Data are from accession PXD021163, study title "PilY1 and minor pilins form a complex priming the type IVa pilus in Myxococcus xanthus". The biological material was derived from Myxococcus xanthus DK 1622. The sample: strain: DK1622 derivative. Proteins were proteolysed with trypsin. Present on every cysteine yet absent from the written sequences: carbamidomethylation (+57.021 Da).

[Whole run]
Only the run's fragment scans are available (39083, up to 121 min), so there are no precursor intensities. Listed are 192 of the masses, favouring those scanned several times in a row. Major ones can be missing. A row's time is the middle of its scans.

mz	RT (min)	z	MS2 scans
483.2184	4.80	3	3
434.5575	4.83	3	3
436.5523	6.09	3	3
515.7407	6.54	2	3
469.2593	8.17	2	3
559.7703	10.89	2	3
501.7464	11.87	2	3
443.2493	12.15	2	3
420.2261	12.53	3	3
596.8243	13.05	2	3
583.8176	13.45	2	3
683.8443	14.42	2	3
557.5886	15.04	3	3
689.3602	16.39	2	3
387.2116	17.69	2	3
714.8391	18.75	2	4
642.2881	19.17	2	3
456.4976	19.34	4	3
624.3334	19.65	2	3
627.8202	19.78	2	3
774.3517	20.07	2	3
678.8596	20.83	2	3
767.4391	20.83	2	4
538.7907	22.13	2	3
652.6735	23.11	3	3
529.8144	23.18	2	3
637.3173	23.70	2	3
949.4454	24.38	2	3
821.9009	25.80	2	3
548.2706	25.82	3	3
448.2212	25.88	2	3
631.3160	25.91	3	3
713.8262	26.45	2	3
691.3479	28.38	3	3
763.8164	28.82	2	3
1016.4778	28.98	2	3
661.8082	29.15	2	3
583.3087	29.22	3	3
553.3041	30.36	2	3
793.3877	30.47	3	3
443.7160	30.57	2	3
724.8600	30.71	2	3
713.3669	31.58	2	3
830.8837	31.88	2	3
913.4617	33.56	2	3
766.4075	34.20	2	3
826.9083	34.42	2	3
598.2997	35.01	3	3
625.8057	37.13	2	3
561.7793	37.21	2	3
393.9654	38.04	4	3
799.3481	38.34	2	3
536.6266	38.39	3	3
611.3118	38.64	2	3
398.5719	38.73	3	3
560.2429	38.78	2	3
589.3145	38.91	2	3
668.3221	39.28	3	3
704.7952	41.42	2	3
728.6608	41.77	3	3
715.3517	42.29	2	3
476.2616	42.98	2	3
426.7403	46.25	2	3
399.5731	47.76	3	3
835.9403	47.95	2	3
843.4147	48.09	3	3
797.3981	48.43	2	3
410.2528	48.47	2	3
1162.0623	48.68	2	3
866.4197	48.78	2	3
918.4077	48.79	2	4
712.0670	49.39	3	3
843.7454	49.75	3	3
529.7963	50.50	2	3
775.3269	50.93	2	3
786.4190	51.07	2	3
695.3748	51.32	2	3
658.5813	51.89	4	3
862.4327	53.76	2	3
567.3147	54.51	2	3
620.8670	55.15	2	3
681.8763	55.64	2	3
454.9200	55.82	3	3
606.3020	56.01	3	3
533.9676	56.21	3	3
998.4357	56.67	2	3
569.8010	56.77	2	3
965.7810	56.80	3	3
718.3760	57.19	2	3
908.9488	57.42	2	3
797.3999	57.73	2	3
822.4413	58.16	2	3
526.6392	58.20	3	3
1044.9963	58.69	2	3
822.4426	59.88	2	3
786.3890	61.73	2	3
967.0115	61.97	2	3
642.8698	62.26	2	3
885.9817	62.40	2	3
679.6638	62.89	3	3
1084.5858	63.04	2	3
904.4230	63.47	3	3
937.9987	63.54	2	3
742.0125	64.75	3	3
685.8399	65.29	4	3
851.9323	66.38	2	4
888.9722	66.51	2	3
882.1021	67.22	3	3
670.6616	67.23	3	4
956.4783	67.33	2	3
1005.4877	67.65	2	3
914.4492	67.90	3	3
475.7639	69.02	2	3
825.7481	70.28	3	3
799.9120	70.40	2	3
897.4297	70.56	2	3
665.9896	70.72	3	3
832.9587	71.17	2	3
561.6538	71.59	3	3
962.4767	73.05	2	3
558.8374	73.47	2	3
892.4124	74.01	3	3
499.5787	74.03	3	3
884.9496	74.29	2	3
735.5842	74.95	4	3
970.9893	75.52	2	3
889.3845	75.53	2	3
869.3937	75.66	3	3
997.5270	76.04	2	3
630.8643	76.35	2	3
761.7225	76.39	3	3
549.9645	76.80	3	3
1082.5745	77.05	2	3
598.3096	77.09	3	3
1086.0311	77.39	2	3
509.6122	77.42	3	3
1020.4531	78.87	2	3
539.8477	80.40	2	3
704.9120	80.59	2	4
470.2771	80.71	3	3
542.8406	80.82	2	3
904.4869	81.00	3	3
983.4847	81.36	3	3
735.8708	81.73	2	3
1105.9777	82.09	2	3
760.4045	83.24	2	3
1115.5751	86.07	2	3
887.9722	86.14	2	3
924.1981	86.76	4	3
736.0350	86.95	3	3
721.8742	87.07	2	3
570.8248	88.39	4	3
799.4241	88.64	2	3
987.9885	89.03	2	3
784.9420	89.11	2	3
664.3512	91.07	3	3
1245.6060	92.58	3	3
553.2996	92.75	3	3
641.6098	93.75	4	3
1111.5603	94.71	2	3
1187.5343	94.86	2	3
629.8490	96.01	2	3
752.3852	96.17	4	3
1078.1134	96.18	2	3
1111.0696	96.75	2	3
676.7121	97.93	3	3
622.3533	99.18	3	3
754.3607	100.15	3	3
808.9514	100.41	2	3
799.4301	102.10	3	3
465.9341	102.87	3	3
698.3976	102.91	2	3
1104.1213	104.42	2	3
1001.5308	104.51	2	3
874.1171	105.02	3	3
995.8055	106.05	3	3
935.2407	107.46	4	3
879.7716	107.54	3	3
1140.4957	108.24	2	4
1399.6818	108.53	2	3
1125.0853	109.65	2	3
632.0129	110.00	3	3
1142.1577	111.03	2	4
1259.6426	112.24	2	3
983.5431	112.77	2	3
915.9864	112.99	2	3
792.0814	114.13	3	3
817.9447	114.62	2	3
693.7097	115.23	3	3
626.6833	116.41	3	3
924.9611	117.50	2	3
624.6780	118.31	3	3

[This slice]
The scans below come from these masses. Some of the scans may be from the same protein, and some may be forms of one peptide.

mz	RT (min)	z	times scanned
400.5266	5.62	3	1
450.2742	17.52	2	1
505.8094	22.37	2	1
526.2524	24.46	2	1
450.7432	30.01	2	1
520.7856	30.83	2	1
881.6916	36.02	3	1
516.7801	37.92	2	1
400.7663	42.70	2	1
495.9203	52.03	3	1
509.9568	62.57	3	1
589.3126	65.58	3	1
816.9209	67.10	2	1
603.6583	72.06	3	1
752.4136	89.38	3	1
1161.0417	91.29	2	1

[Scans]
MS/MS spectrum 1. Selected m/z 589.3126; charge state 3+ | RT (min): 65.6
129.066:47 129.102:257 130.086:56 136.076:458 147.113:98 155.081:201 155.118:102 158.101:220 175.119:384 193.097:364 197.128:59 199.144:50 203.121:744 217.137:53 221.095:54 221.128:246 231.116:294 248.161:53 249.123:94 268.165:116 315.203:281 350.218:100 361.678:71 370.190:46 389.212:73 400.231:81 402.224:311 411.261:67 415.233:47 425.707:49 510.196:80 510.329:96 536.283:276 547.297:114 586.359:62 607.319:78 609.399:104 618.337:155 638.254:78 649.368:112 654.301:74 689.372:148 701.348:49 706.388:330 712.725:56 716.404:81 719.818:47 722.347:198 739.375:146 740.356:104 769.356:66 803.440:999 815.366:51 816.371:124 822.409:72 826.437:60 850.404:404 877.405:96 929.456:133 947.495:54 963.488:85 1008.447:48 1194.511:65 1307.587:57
Potential peptides: {"LVHGEADQLPGLFVDR": "near certain"}
Source protein: RlmI-like PUA domain-containing protein (MXAN_1988, Q1DAV0)
Ions assigned:
mz,ion
175.12,y1+
389.21,y3+
649.37,y5+
706.39,y6+
803.44,y7+
402.22,y7++
350.22,b3+
536.28,b5+
607.32,b6+
722.35,b7+
361.68,b7++
850.40,b8+
425.71,b8++
963.49,b9+
822.41,a8+
268.17,internal LPG
415.23,internal PGLF
Further peaks fit a co-eluting peptide: MVVMLDAMHSEEFTK, 3+, precursor 589.94. Ions: y1+ 147.11, b2+ 231.12, y2+ 248.16, y7+ 877.41, y8+ 1008.45, y10+ 1194.51, y11+ 1307.59

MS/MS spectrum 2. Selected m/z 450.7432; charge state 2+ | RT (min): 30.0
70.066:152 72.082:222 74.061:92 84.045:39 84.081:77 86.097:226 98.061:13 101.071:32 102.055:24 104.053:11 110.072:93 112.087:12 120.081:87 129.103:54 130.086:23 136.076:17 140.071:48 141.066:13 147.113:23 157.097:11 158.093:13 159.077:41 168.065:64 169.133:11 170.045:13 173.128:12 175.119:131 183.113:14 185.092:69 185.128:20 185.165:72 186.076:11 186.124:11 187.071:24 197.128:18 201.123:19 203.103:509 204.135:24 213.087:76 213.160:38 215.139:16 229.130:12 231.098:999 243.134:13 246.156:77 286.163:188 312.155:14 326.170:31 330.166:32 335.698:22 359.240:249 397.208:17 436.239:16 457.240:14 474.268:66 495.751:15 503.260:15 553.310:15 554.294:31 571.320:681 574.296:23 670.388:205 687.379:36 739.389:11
Potential peptides: {"TEVPDIAR": "near certain"}
Source protein: HTH OST-type domain-containing protein (MXAN_0030, Q1DGB0)
Ions assigned:
mz,ion
175.12,y1+
246.16,y2+
359.24,y3+
474.27,y4+
571.32,y5+
286.16,y5++
670.39,y6+
335.70,y6++
231.10,b2+
330.17,b3+
158.09,y1-NH3+
229.13,y2-NH3+
457.24,y4-NH3+
553.31,y5-H2O+
554.29,y5-NH3+
213.09,b2-H2O+
312.16,b3-H2O+
74.06,a1+
203.10,a2+
169.13,internal VP-CO
185.13,internal IA
197.13,internal VP
326.17,internal EVP
397.21,internal PDIA
70.07,imm P
72.08,imm V
84.05,imm E-H2O
86.10,imm L/I
102.06,imm E
112.09,imm R-NH3

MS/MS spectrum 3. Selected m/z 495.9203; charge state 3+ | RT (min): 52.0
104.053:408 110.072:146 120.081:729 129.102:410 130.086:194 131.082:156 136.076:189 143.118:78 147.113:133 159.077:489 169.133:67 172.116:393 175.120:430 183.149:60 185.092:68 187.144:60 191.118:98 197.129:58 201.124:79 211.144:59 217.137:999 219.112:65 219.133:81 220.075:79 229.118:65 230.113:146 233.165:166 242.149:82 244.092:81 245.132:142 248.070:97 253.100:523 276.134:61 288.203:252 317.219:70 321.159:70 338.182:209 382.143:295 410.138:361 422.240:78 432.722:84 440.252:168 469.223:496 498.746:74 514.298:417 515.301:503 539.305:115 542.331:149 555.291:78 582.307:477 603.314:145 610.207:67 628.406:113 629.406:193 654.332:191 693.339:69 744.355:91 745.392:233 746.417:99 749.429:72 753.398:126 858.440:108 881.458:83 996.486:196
Potential peptides: {"TGAFLDQVDNHLR": "near certain"}
Source protein: RlmI-like PUA domain-containing protein (MXAN_1988, Q1DAV0)
Ions assigned:
mz,ion
175.12,y1+
288.20,y2+
539.31,y4+
654.33,y5+
753.40,y6+
881.46,y7+
996.49,y8+
498.75,y8++
555.29,y9++
159.08,b2+
230.11,b3+
432.72,y7-NH3++
131.08,a2+
276.13,internal GAF
110.07,imm H
120.08,imm F

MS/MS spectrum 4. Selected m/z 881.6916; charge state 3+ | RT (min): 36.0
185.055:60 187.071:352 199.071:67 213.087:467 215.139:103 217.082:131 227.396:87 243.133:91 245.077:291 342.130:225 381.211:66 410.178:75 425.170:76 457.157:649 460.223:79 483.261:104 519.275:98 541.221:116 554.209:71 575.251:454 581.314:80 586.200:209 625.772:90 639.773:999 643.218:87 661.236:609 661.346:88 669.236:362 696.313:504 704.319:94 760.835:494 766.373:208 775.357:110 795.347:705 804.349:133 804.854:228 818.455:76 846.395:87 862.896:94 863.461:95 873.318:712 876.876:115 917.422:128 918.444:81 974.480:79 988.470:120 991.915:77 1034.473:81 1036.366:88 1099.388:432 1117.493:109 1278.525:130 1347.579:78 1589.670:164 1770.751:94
Potential peptides: {"RGPAHAAEEDDELESYPDPDEDEG": "very likely"}
Source protein: HTH OST-type domain-containing protein (MXAN_0030, Q1DGB0)
Ions assigned:
mz,ion
661.24,y6+
873.32,y8+
1036.37,y9+
519.28,b5+
661.35,b7+
460.22,b9++
1034.47,b10+
575.25,b11++
1278.53,b12+
639.77,b12++
696.31,b13++
760.84,b14++
804.35,b15++
1770.75,b16+
991.92,b18++
187.07,y2-H2O+
643.22,y6-H2O+
1589.67,b15-H2O+
795.35,b15-H2O++
876.88,b16-H2O++
199.07,internal ES-H2O
213.09,internal PD
215.14,internal EL-CO
217.08,internal ES
243.13,internal EL
245.08,internal ED
342.13,internal PDE
425.17,internal PDPD
457.16,internal DPDE
554.21,internal PDPDE
586.20,internal PDEDE
669.24,internal PDPDED
804.85,b15++ 13C

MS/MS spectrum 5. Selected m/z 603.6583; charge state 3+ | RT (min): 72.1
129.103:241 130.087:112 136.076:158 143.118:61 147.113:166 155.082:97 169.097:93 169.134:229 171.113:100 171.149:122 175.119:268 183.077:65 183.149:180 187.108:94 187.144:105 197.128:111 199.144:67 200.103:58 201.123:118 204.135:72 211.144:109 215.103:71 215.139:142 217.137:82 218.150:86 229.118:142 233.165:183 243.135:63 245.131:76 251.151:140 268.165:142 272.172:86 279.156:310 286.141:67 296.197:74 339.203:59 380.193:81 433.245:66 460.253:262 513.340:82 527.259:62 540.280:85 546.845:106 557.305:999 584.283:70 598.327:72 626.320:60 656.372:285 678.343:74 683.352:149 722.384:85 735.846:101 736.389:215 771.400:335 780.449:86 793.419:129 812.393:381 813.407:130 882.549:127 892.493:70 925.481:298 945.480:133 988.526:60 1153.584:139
Potential peptides: {"LHEFGVELIDVPPSTR": "near certain"}
Source protein: HTH OST-type domain-containing protein (MXAN_0030, Q1DGB0)
Ions assigned:
mz,ion
175.12,y1+
460.25,y4+
557.31,y5+
279.16,y5++
656.37,y6+
771.40,y7+
251.15,b2+
380.19,b3+
527.26,b4+
584.28,b5+
683.35,b6+
812.39,b7+
925.48,b8+
1153.58,b10+
540.28,y5-NH3+
169.13,internal VP-CO
187.11,internal DV-CO
197.13,internal VP
201.12,internal VE-CO
215.10,internal DV
215.14,internal EL-CO
229.12,internal VE
243.14,internal EL
286.14,internal GVE

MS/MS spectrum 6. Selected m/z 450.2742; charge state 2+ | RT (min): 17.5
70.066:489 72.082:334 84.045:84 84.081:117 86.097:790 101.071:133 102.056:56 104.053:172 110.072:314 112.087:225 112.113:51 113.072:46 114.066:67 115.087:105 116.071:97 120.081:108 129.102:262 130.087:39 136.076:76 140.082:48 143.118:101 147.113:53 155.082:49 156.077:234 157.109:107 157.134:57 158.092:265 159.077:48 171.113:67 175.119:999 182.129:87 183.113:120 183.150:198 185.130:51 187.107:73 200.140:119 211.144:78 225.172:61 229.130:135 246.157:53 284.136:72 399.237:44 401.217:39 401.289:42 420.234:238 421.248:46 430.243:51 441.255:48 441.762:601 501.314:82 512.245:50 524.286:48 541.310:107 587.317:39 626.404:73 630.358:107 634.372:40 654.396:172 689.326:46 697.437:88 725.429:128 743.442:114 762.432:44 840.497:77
Potential peptides: {"RLEAALAR": "near certain"}
Source protein: RlmI-like PUA domain-containing protein (MXAN_1988, Q1DAV0)
Ions assigned:
mz,ion
175.12,y1+
246.16,y2+
501.31,y5+
630.36,y6+
743.44,y7+
399.24,b3+
541.31,b5+
654.40,b6+
725.43,b7+
157.11,y1-H2O+
158.09,y1-NH3+
229.13,y2-NH3+
524.29,b5-NH3+
626.40,a6+
697.44,a7+
441.76,p-NH3++
157.13,internal AL-CO
185.13,internal AL
84.05,imm E-H2O
86.10,imm L/I
102.06,imm E
112.09,imm R-NH3

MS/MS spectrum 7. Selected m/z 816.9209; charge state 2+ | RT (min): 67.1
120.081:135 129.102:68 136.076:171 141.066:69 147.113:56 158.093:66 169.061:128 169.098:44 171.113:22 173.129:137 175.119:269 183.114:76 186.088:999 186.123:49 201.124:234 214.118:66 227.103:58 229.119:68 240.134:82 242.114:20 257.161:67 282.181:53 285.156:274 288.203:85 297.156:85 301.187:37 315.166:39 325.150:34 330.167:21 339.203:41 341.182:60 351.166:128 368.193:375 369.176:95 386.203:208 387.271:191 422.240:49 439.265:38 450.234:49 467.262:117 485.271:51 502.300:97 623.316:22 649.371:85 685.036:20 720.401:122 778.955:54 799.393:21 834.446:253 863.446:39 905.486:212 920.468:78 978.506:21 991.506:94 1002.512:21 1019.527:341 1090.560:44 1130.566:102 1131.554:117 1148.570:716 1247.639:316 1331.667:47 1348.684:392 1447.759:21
Potential peptides: {"ANVTVENANAFDVLR": "near certain"}
Source protein: RlmI-like PUA domain-containing protein (MXAN_1988, Q1DAV0)
Ions assigned:
mz,ion
175.12,y1+
288.20,y2+
387.27,y3+
502.30,y4+
649.37,y5+
720.40,y6+
834.45,y7+
905.49,y8+
1019.53,y9+
1148.57,y10+
1247.64,y11+
1348.68,y12+
1447.76,y13+
186.09,b2+
285.16,b3+
386.20,b4+
485.27,b5+
799.39,b8+
1131.55,b11+
1130.57,y10-H2O+
1331.67,y12-NH3+
169.06,b2-NH3+
368.19,b4-H2O+
369.18,b4-NH3+
467.26,b5-H2O+
158.09,a2+
257.16,a3+
173.13,internal VT-CO
183.11,internal VT-H2O
186.12,internal NV-CO
201.12,internal VT
214.12,internal NV
229.12,internal VE
297.16,internal NVT-H2O
315.17,internal NVT
330.17,internal TVE
120.08,imm F

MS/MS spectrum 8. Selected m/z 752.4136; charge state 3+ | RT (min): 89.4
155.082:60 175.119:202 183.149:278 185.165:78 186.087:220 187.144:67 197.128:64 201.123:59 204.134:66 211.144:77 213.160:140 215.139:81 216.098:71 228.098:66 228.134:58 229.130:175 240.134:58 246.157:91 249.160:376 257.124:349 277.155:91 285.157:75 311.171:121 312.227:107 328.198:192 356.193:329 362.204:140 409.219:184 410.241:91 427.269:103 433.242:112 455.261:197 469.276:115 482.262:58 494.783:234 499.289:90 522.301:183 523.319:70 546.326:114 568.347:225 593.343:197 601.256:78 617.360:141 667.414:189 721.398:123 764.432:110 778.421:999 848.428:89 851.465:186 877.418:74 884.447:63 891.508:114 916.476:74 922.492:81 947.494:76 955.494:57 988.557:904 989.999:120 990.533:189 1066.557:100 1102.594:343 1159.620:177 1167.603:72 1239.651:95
Potential peptides: {"GAGAVVLVVDSQGNPIGQALYAR": "near certain"}
Source protein: RlmI-like PUA domain-containing protein (MXAN_1988, Q1DAV0)
Ions assigned:
mz,ion
175.12,y1+
246.16,y2+
409.22,y3+
522.30,y4+
593.34,y5+
721.40,y6+
778.42,y7+
891.51,y8+
988.56,y9+
494.78,y9++
1102.59,y10+
1159.62,y11+
186.09,b3+
257.12,b4+
356.19,b5+
455.26,b6+
568.35,b7+
667.41,b8+
229.13,y2-NH3+
328.20,a5+
427.27,a6+
183.15,internal PI-CO
185.17,internal VL-CO
211.14,internal PI
213.16,internal VL
216.10,internal SQ
228.13,internal GAV
249.16,internal LY-CO
277.16,internal LY
312.23,internal VVL
Further peaks fit a co-eluting peptide: LTANVLEDTMTGSASFALAGTGK, 3+, precursor 752.38. Ions: y2+ 204.13, b2+ 215.14, y4+ 362.20, y5+ 433.24, b5+ 499.29, y6+ 546.33, y7+ 617.36, y8+ 764.43, y9+ 851.47, y12+ 1066.56, y13+ 1167.60

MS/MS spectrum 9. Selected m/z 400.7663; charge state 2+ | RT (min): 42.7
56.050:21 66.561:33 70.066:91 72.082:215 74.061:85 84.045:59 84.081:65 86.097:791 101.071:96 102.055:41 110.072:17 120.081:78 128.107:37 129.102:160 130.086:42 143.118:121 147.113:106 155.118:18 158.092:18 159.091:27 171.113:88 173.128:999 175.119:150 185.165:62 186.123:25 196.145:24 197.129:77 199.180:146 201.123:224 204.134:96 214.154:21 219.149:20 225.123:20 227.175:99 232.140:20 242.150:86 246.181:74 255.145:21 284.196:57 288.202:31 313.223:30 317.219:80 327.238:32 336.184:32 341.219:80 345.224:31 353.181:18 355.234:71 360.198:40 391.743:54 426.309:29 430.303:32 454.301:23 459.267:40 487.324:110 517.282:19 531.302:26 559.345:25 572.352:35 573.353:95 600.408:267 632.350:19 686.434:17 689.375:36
Potential peptides: {"TVIGLAVK": "near certain"}
Source protein: HTH OST-type domain-containing protein (MXAN_0030, Q1DGB0)
Ions assigned:
mz,ion
147.11,y1+
246.18,y2+
317.22,y3+
430.30,y4+
487.32,y5+
600.41,y6+
201.12,b2+
129.10,y1-H2O+
130.09,y1-NH3+
74.06,a1+
173.13,a2+
242.15,internal GLA
284.20,internal IGL
341.22,internal GLAV
355.23,internal IGLA
72.08,imm V
84.08,imm K-NH3
86.10,imm L/I
Further peaks fit a co-eluting peptide: LGTWLGR, 2+, precursor 401.73. Ions: b2+ 171.11, y1+ 175.12, y2+ 232.14, y3+ 345.22, y4+ 531.30, y5+ 632.35, y6+ 689.38

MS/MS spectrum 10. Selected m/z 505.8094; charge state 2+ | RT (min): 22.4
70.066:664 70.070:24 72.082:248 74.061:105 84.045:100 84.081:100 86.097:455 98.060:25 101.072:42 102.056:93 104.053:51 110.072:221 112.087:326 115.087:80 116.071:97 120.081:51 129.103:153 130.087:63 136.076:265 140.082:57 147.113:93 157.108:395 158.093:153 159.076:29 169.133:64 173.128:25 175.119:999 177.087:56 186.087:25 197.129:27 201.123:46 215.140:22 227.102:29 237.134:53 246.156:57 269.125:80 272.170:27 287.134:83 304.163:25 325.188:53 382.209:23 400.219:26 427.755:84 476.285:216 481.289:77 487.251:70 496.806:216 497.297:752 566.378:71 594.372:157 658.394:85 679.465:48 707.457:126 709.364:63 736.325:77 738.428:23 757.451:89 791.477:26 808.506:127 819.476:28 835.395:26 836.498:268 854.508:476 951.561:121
Potential peptides: {"RPVQILER": "near certain"}
Source protein: RlmI-like PUA domain-containing protein (MXAN_1988, Q1DAV0)
Ions assigned:
mz,ion
175.12,y1+
304.16,y2+
658.39,y5+
757.45,y6+
854.51,y7+
427.76,y7++
481.29,b4+
594.37,b5+
707.46,b6+
836.50,b7+
157.11,y1-H2O+
158.09,y1-NH3+
287.13,y2-NH3+
400.22,y3-NH3+
237.13,b2-NH3+
819.48,b7-NH3+
566.38,a5+
679.47,a6+
808.51,a7+
496.81,p-H2O++
497.30,p-NH3++
169.13,internal PV-CO
197.13,internal PV
325.19,internal PVQ
70.07,imm P
72.08,imm V
84.05,imm E-H2O
86.10,imm L/I
101.07,imm Q
102.06,imm E
112.09,imm R-NH3

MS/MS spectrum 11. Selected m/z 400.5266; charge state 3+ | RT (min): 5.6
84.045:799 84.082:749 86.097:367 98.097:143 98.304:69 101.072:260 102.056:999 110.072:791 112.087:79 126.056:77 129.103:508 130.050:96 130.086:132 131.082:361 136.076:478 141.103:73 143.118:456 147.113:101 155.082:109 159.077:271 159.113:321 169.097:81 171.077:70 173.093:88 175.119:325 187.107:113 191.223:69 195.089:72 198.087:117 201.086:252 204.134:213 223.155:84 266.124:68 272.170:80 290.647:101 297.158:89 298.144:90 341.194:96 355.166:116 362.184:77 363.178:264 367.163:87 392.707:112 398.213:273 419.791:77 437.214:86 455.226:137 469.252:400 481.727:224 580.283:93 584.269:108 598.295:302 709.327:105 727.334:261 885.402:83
Potential peptides: {"QSVSAEEAGHGK": "near certain"}
Source protein: HTH OST-type domain-containing protein (MXAN_0030, Q1DGB0)
Ions assigned:
mz,ion
147.11,y1+
204.13,y2+
341.19,y3+
398.21,y4+
469.25,y5+
598.30,y6+
727.33,y7+
885.40,y9+
129.10,y1-H2O+
130.09,y1-NH3+
187.11,y2-NH3+
580.28,y6-H2O+
290.65,y6-H2O++
709.33,y7-H2O+
355.17,y7-H2O++
198.09,b2-H2O+
297.16,b3-H2O+
298.14,b3-NH3+
455.23,b5-H2O+
584.27,b6-H2O+
101.07,a1+
266.12,internal AGH
84.05,imm E-H2O
84.08,imm K-NH3
102.06,imm E
110.07,imm H

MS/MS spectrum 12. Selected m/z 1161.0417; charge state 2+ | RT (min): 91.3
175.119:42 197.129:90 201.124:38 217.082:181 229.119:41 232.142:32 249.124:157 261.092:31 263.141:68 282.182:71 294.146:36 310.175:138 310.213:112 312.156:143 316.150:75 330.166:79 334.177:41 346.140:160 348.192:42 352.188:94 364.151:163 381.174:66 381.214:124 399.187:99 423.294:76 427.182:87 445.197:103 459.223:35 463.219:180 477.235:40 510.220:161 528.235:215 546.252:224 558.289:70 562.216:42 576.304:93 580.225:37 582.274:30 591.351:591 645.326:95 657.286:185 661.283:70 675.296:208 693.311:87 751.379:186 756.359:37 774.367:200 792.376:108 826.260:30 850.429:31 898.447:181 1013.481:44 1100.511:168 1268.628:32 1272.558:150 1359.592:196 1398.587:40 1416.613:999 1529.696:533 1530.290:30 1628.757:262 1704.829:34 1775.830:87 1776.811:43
Potential peptides: {"ESIDTFVIGSGDSDFCPLAYK": "near certain"}
Source protein: HTH OST-type domain-containing protein (MXAN_0030, Q1DGB0)
Ions assigned:
mz,ion
310.18,y2+
381.21,y3+
591.35,y5+
751.38,y6+
898.45,y7+
1013.48,y8+
1100.51,y9+
1272.56,y11+
1359.59,y12+
1416.61,y13+
1529.70,y14+
1628.76,y15+
1775.83,y16+
217.08,b2+
330.17,b3+
445.20,b4+
693.31,b6+
792.38,b7+
1398.59,y13-H2O+
312.16,b3-H2O+
427.18,b4-H2O+
528.24,b5-H2O+
675.30,b6-H2O+
774.37,b7-H2O+
201.12,internal SI
229.12,internal ID
249.12,internal TF
282.18,internal PLA
316.15,internal SID
346.14,internal DTF-H2O
348.19,internal TFV
364.15,internal DTF
463.22,internal DTFV
477.24,internal IDTF

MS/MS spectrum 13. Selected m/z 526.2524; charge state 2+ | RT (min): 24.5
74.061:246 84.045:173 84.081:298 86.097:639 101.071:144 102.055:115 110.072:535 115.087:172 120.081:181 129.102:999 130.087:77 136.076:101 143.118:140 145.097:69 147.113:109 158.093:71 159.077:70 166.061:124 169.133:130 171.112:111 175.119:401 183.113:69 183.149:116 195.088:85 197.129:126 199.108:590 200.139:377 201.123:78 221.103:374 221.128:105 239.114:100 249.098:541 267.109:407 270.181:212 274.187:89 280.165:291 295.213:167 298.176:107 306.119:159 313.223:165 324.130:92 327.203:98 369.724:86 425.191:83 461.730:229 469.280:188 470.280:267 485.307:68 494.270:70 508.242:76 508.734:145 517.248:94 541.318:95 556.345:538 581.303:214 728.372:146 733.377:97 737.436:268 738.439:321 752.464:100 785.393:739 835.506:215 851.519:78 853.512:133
Potential peptides: {"EHGFSTFAR": "near certain"}
Source protein: HTH OST-type domain-containing protein (MXAN_0030, Q1DGB0)
Ions assigned:
mz,ion
175.12,y1+
494.27,y4+
581.30,y5+
728.37,y6+
785.39,y7+
461.73,y8++
267.11,b2+
324.13,b3+
158.09,y1-NH3+
249.10,b2-H2O+
306.12,b3-H2O+
102.06,a1+
239.11,a2+
517.25,p-H2O++
74.06,imm T
84.05,imm E-H2O
110.07,imm H
120.08,imm F

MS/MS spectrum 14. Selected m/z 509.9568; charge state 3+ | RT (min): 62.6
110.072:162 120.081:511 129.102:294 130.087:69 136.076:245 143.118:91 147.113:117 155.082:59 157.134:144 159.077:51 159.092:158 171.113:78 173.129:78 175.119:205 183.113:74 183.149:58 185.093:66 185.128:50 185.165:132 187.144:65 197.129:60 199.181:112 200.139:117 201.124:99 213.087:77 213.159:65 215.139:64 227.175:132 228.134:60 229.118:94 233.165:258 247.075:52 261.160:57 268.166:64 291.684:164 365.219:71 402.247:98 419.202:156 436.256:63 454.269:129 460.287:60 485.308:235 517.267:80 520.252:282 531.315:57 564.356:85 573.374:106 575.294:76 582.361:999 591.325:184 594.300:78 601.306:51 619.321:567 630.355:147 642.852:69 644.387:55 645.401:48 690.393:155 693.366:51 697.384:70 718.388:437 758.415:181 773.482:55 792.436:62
Potential peptides: {"RFDTVVLDPPGLAK": "near certain"}
Source protein: RlmI-like PUA domain-containing protein (MXAN_1988, Q1DAV0)
Ions assigned:
mz,ion
147.11,y1+
485.31,y5+
582.36,y6+
291.68,y6++
697.38,y7+
419.20,b3+
520.25,b4+
619.32,b5+
718.39,b6+
129.10,y1-H2O+
130.09,y1-NH3+
200.14,y2-H2O+
201.12,y2-NH3+
601.31,b5-H2O+
591.33,a5+
690.39,a6+
143.12,internal GL-CO
155.08,internal PG
157.13,internal LA-CO
171.11,internal GL
185.09,internal DP-CO
185.13,internal LA
185.17,internal VL-CO
213.09,internal DP
213.16,internal VL
229.12,internal LD
268.17,internal PGL
365.22,internal PPGL
436.26,internal PPGLA
120.08,imm F

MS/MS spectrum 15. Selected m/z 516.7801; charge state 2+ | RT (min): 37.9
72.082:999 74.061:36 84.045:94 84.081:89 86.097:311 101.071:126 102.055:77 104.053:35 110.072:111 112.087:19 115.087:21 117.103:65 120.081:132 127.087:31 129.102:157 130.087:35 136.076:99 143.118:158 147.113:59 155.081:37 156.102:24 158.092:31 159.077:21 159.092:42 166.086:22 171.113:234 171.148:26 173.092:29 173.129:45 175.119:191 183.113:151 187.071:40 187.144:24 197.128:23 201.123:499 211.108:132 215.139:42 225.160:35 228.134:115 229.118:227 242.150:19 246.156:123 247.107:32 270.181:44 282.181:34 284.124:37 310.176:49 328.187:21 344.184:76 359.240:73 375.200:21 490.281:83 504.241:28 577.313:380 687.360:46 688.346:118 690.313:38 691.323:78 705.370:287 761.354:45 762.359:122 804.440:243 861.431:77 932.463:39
Potential peptides: {"EVVQSMLAR": "near certain"}
Source protein: HTH OST-type domain-containing protein (MXAN_0030, Q1DGB0)
Ions assigned:
mz,ion
175.12,y1+
246.16,y2+
359.24,y3+
490.28,y4+
577.31,y5+
705.37,y6+
804.44,y7+
229.12,b2+
328.19,b3+
158.09,y1-NH3+
687.36,y6-H2O+
688.35,y6-NH3+
344.18,y6-H2O++
211.11,b2-H2O+
310.18,b3-H2O+
102.06,a1+
201.12,a2+
228.13,internal VQ
72.08,imm V
84.05,imm E-H2O
86.10,imm L/I
101.07,imm Q
104.05,imm M
112.09,imm R-NH3

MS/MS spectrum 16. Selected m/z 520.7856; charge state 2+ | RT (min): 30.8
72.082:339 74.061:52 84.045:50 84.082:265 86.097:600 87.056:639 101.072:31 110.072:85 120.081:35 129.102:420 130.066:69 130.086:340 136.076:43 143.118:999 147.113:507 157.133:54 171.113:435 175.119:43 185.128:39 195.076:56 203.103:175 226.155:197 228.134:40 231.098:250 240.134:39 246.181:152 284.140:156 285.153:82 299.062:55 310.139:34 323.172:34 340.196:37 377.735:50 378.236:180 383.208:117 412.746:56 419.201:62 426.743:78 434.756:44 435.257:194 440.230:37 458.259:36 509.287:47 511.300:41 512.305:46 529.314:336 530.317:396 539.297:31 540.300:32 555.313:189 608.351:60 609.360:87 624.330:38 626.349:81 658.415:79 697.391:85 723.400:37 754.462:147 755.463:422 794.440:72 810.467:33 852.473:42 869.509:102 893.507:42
Potential peptides: {"TEIAAPPDVK": "near certain"}
Source protein: RlmI-like PUA domain-containing protein (MXAN_1988, Q1DAV0)
Ions assigned:
mz,ion
147.11,y1+
246.18,y2+
458.26,y4+
555.31,y5+
626.35,y6+
697.39,y7+
810.47,y8+
231.10,b2+
129.10,y1-H2O+
130.09,y1-NH3+
340.20,y7-H2O++
74.06,a1+
203.10,a2+
240.13,internal AAP
310.14,internal PPD
72.08,imm V
84.05,imm E-H2O
84.08,imm K-NH3
86.10,imm L/I

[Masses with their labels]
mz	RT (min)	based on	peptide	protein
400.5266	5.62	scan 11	QSVSAEEAGHGK	HTH OST-type domain-containing protein (Q1DGB0)
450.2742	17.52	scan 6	RLEAALAR	RlmI-like PUA domain-containing protein (Q1DAV0)
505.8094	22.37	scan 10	RPVQILER	RlmI-like PUA domain-containing protein (Q1DAV0)
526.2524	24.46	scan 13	EHGFSTFAR	HTH OST-type domain-containing protein (Q1DGB0)
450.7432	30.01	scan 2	TEVPDIAR	HTH OST-type domain-containing protein (Q1DGB0)
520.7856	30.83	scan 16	TEIAAPPDVK	RlmI-like PUA domain-containing protein (Q1DAV0)
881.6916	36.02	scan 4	RGPAHAAEEDDELESYPDPDEDEG	HTH OST-type domain-containing protein (Q1DGB0)
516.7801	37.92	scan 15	EVVQSMLAR	HTH OST-type domain-containing protein (Q1DGB0)
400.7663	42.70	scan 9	TVIGLAVK	HTH OST-type domain-containing protein (Q1DGB0)
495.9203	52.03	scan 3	TGAFLDQVDNHLR	RlmI-like PUA domain-containing protein (Q1DAV0)
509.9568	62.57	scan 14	RFDTVVLDPPGLAK	RlmI-like PUA domain-containing protein (Q1DAV0)
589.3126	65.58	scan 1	LVHGEADQLPGLFVDR	RlmI-like PUA domain-containing protein (Q1DAV0)
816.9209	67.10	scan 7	ANVTVENANAFDVLR	RlmI-like PUA domain-containing protein (Q1DAV0)
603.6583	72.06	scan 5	LHEFGVELIDVPPSTR	HTH OST-type domain-containing protein (Q1DGB0)
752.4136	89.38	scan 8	GAGAVVLVVDSQGNPIGQALYAR	RlmI-like PUA domain-containing protein (Q1DAV0)
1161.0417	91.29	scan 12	ESIDTFVIGSGDSDFCPLAYK	HTH OST-type domain-containing protein (Q1DGB0)

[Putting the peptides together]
- Scans 1, 3, 6, 7, 8, 10, 14 and 16: 8 peptides of RlmI-like PUA domain-containing protein (MXAN_1988, Q1DAV0). These scans cover residues 33-65, 92-99, 111-126, 208-220, 273-287, 295-308 and 364-371 of its 398 residues.
- Scans 2, 4, 5, 9, 11, 12, 13 and 15: 8 peptides of HTH OST-type domain-containing protein (MXAN_0030, Q1DGB0). These scans cover residues 64-79, 101-121, 128-135, 169-180, 209-225, 250-258 and 297-320 of its 320 residues.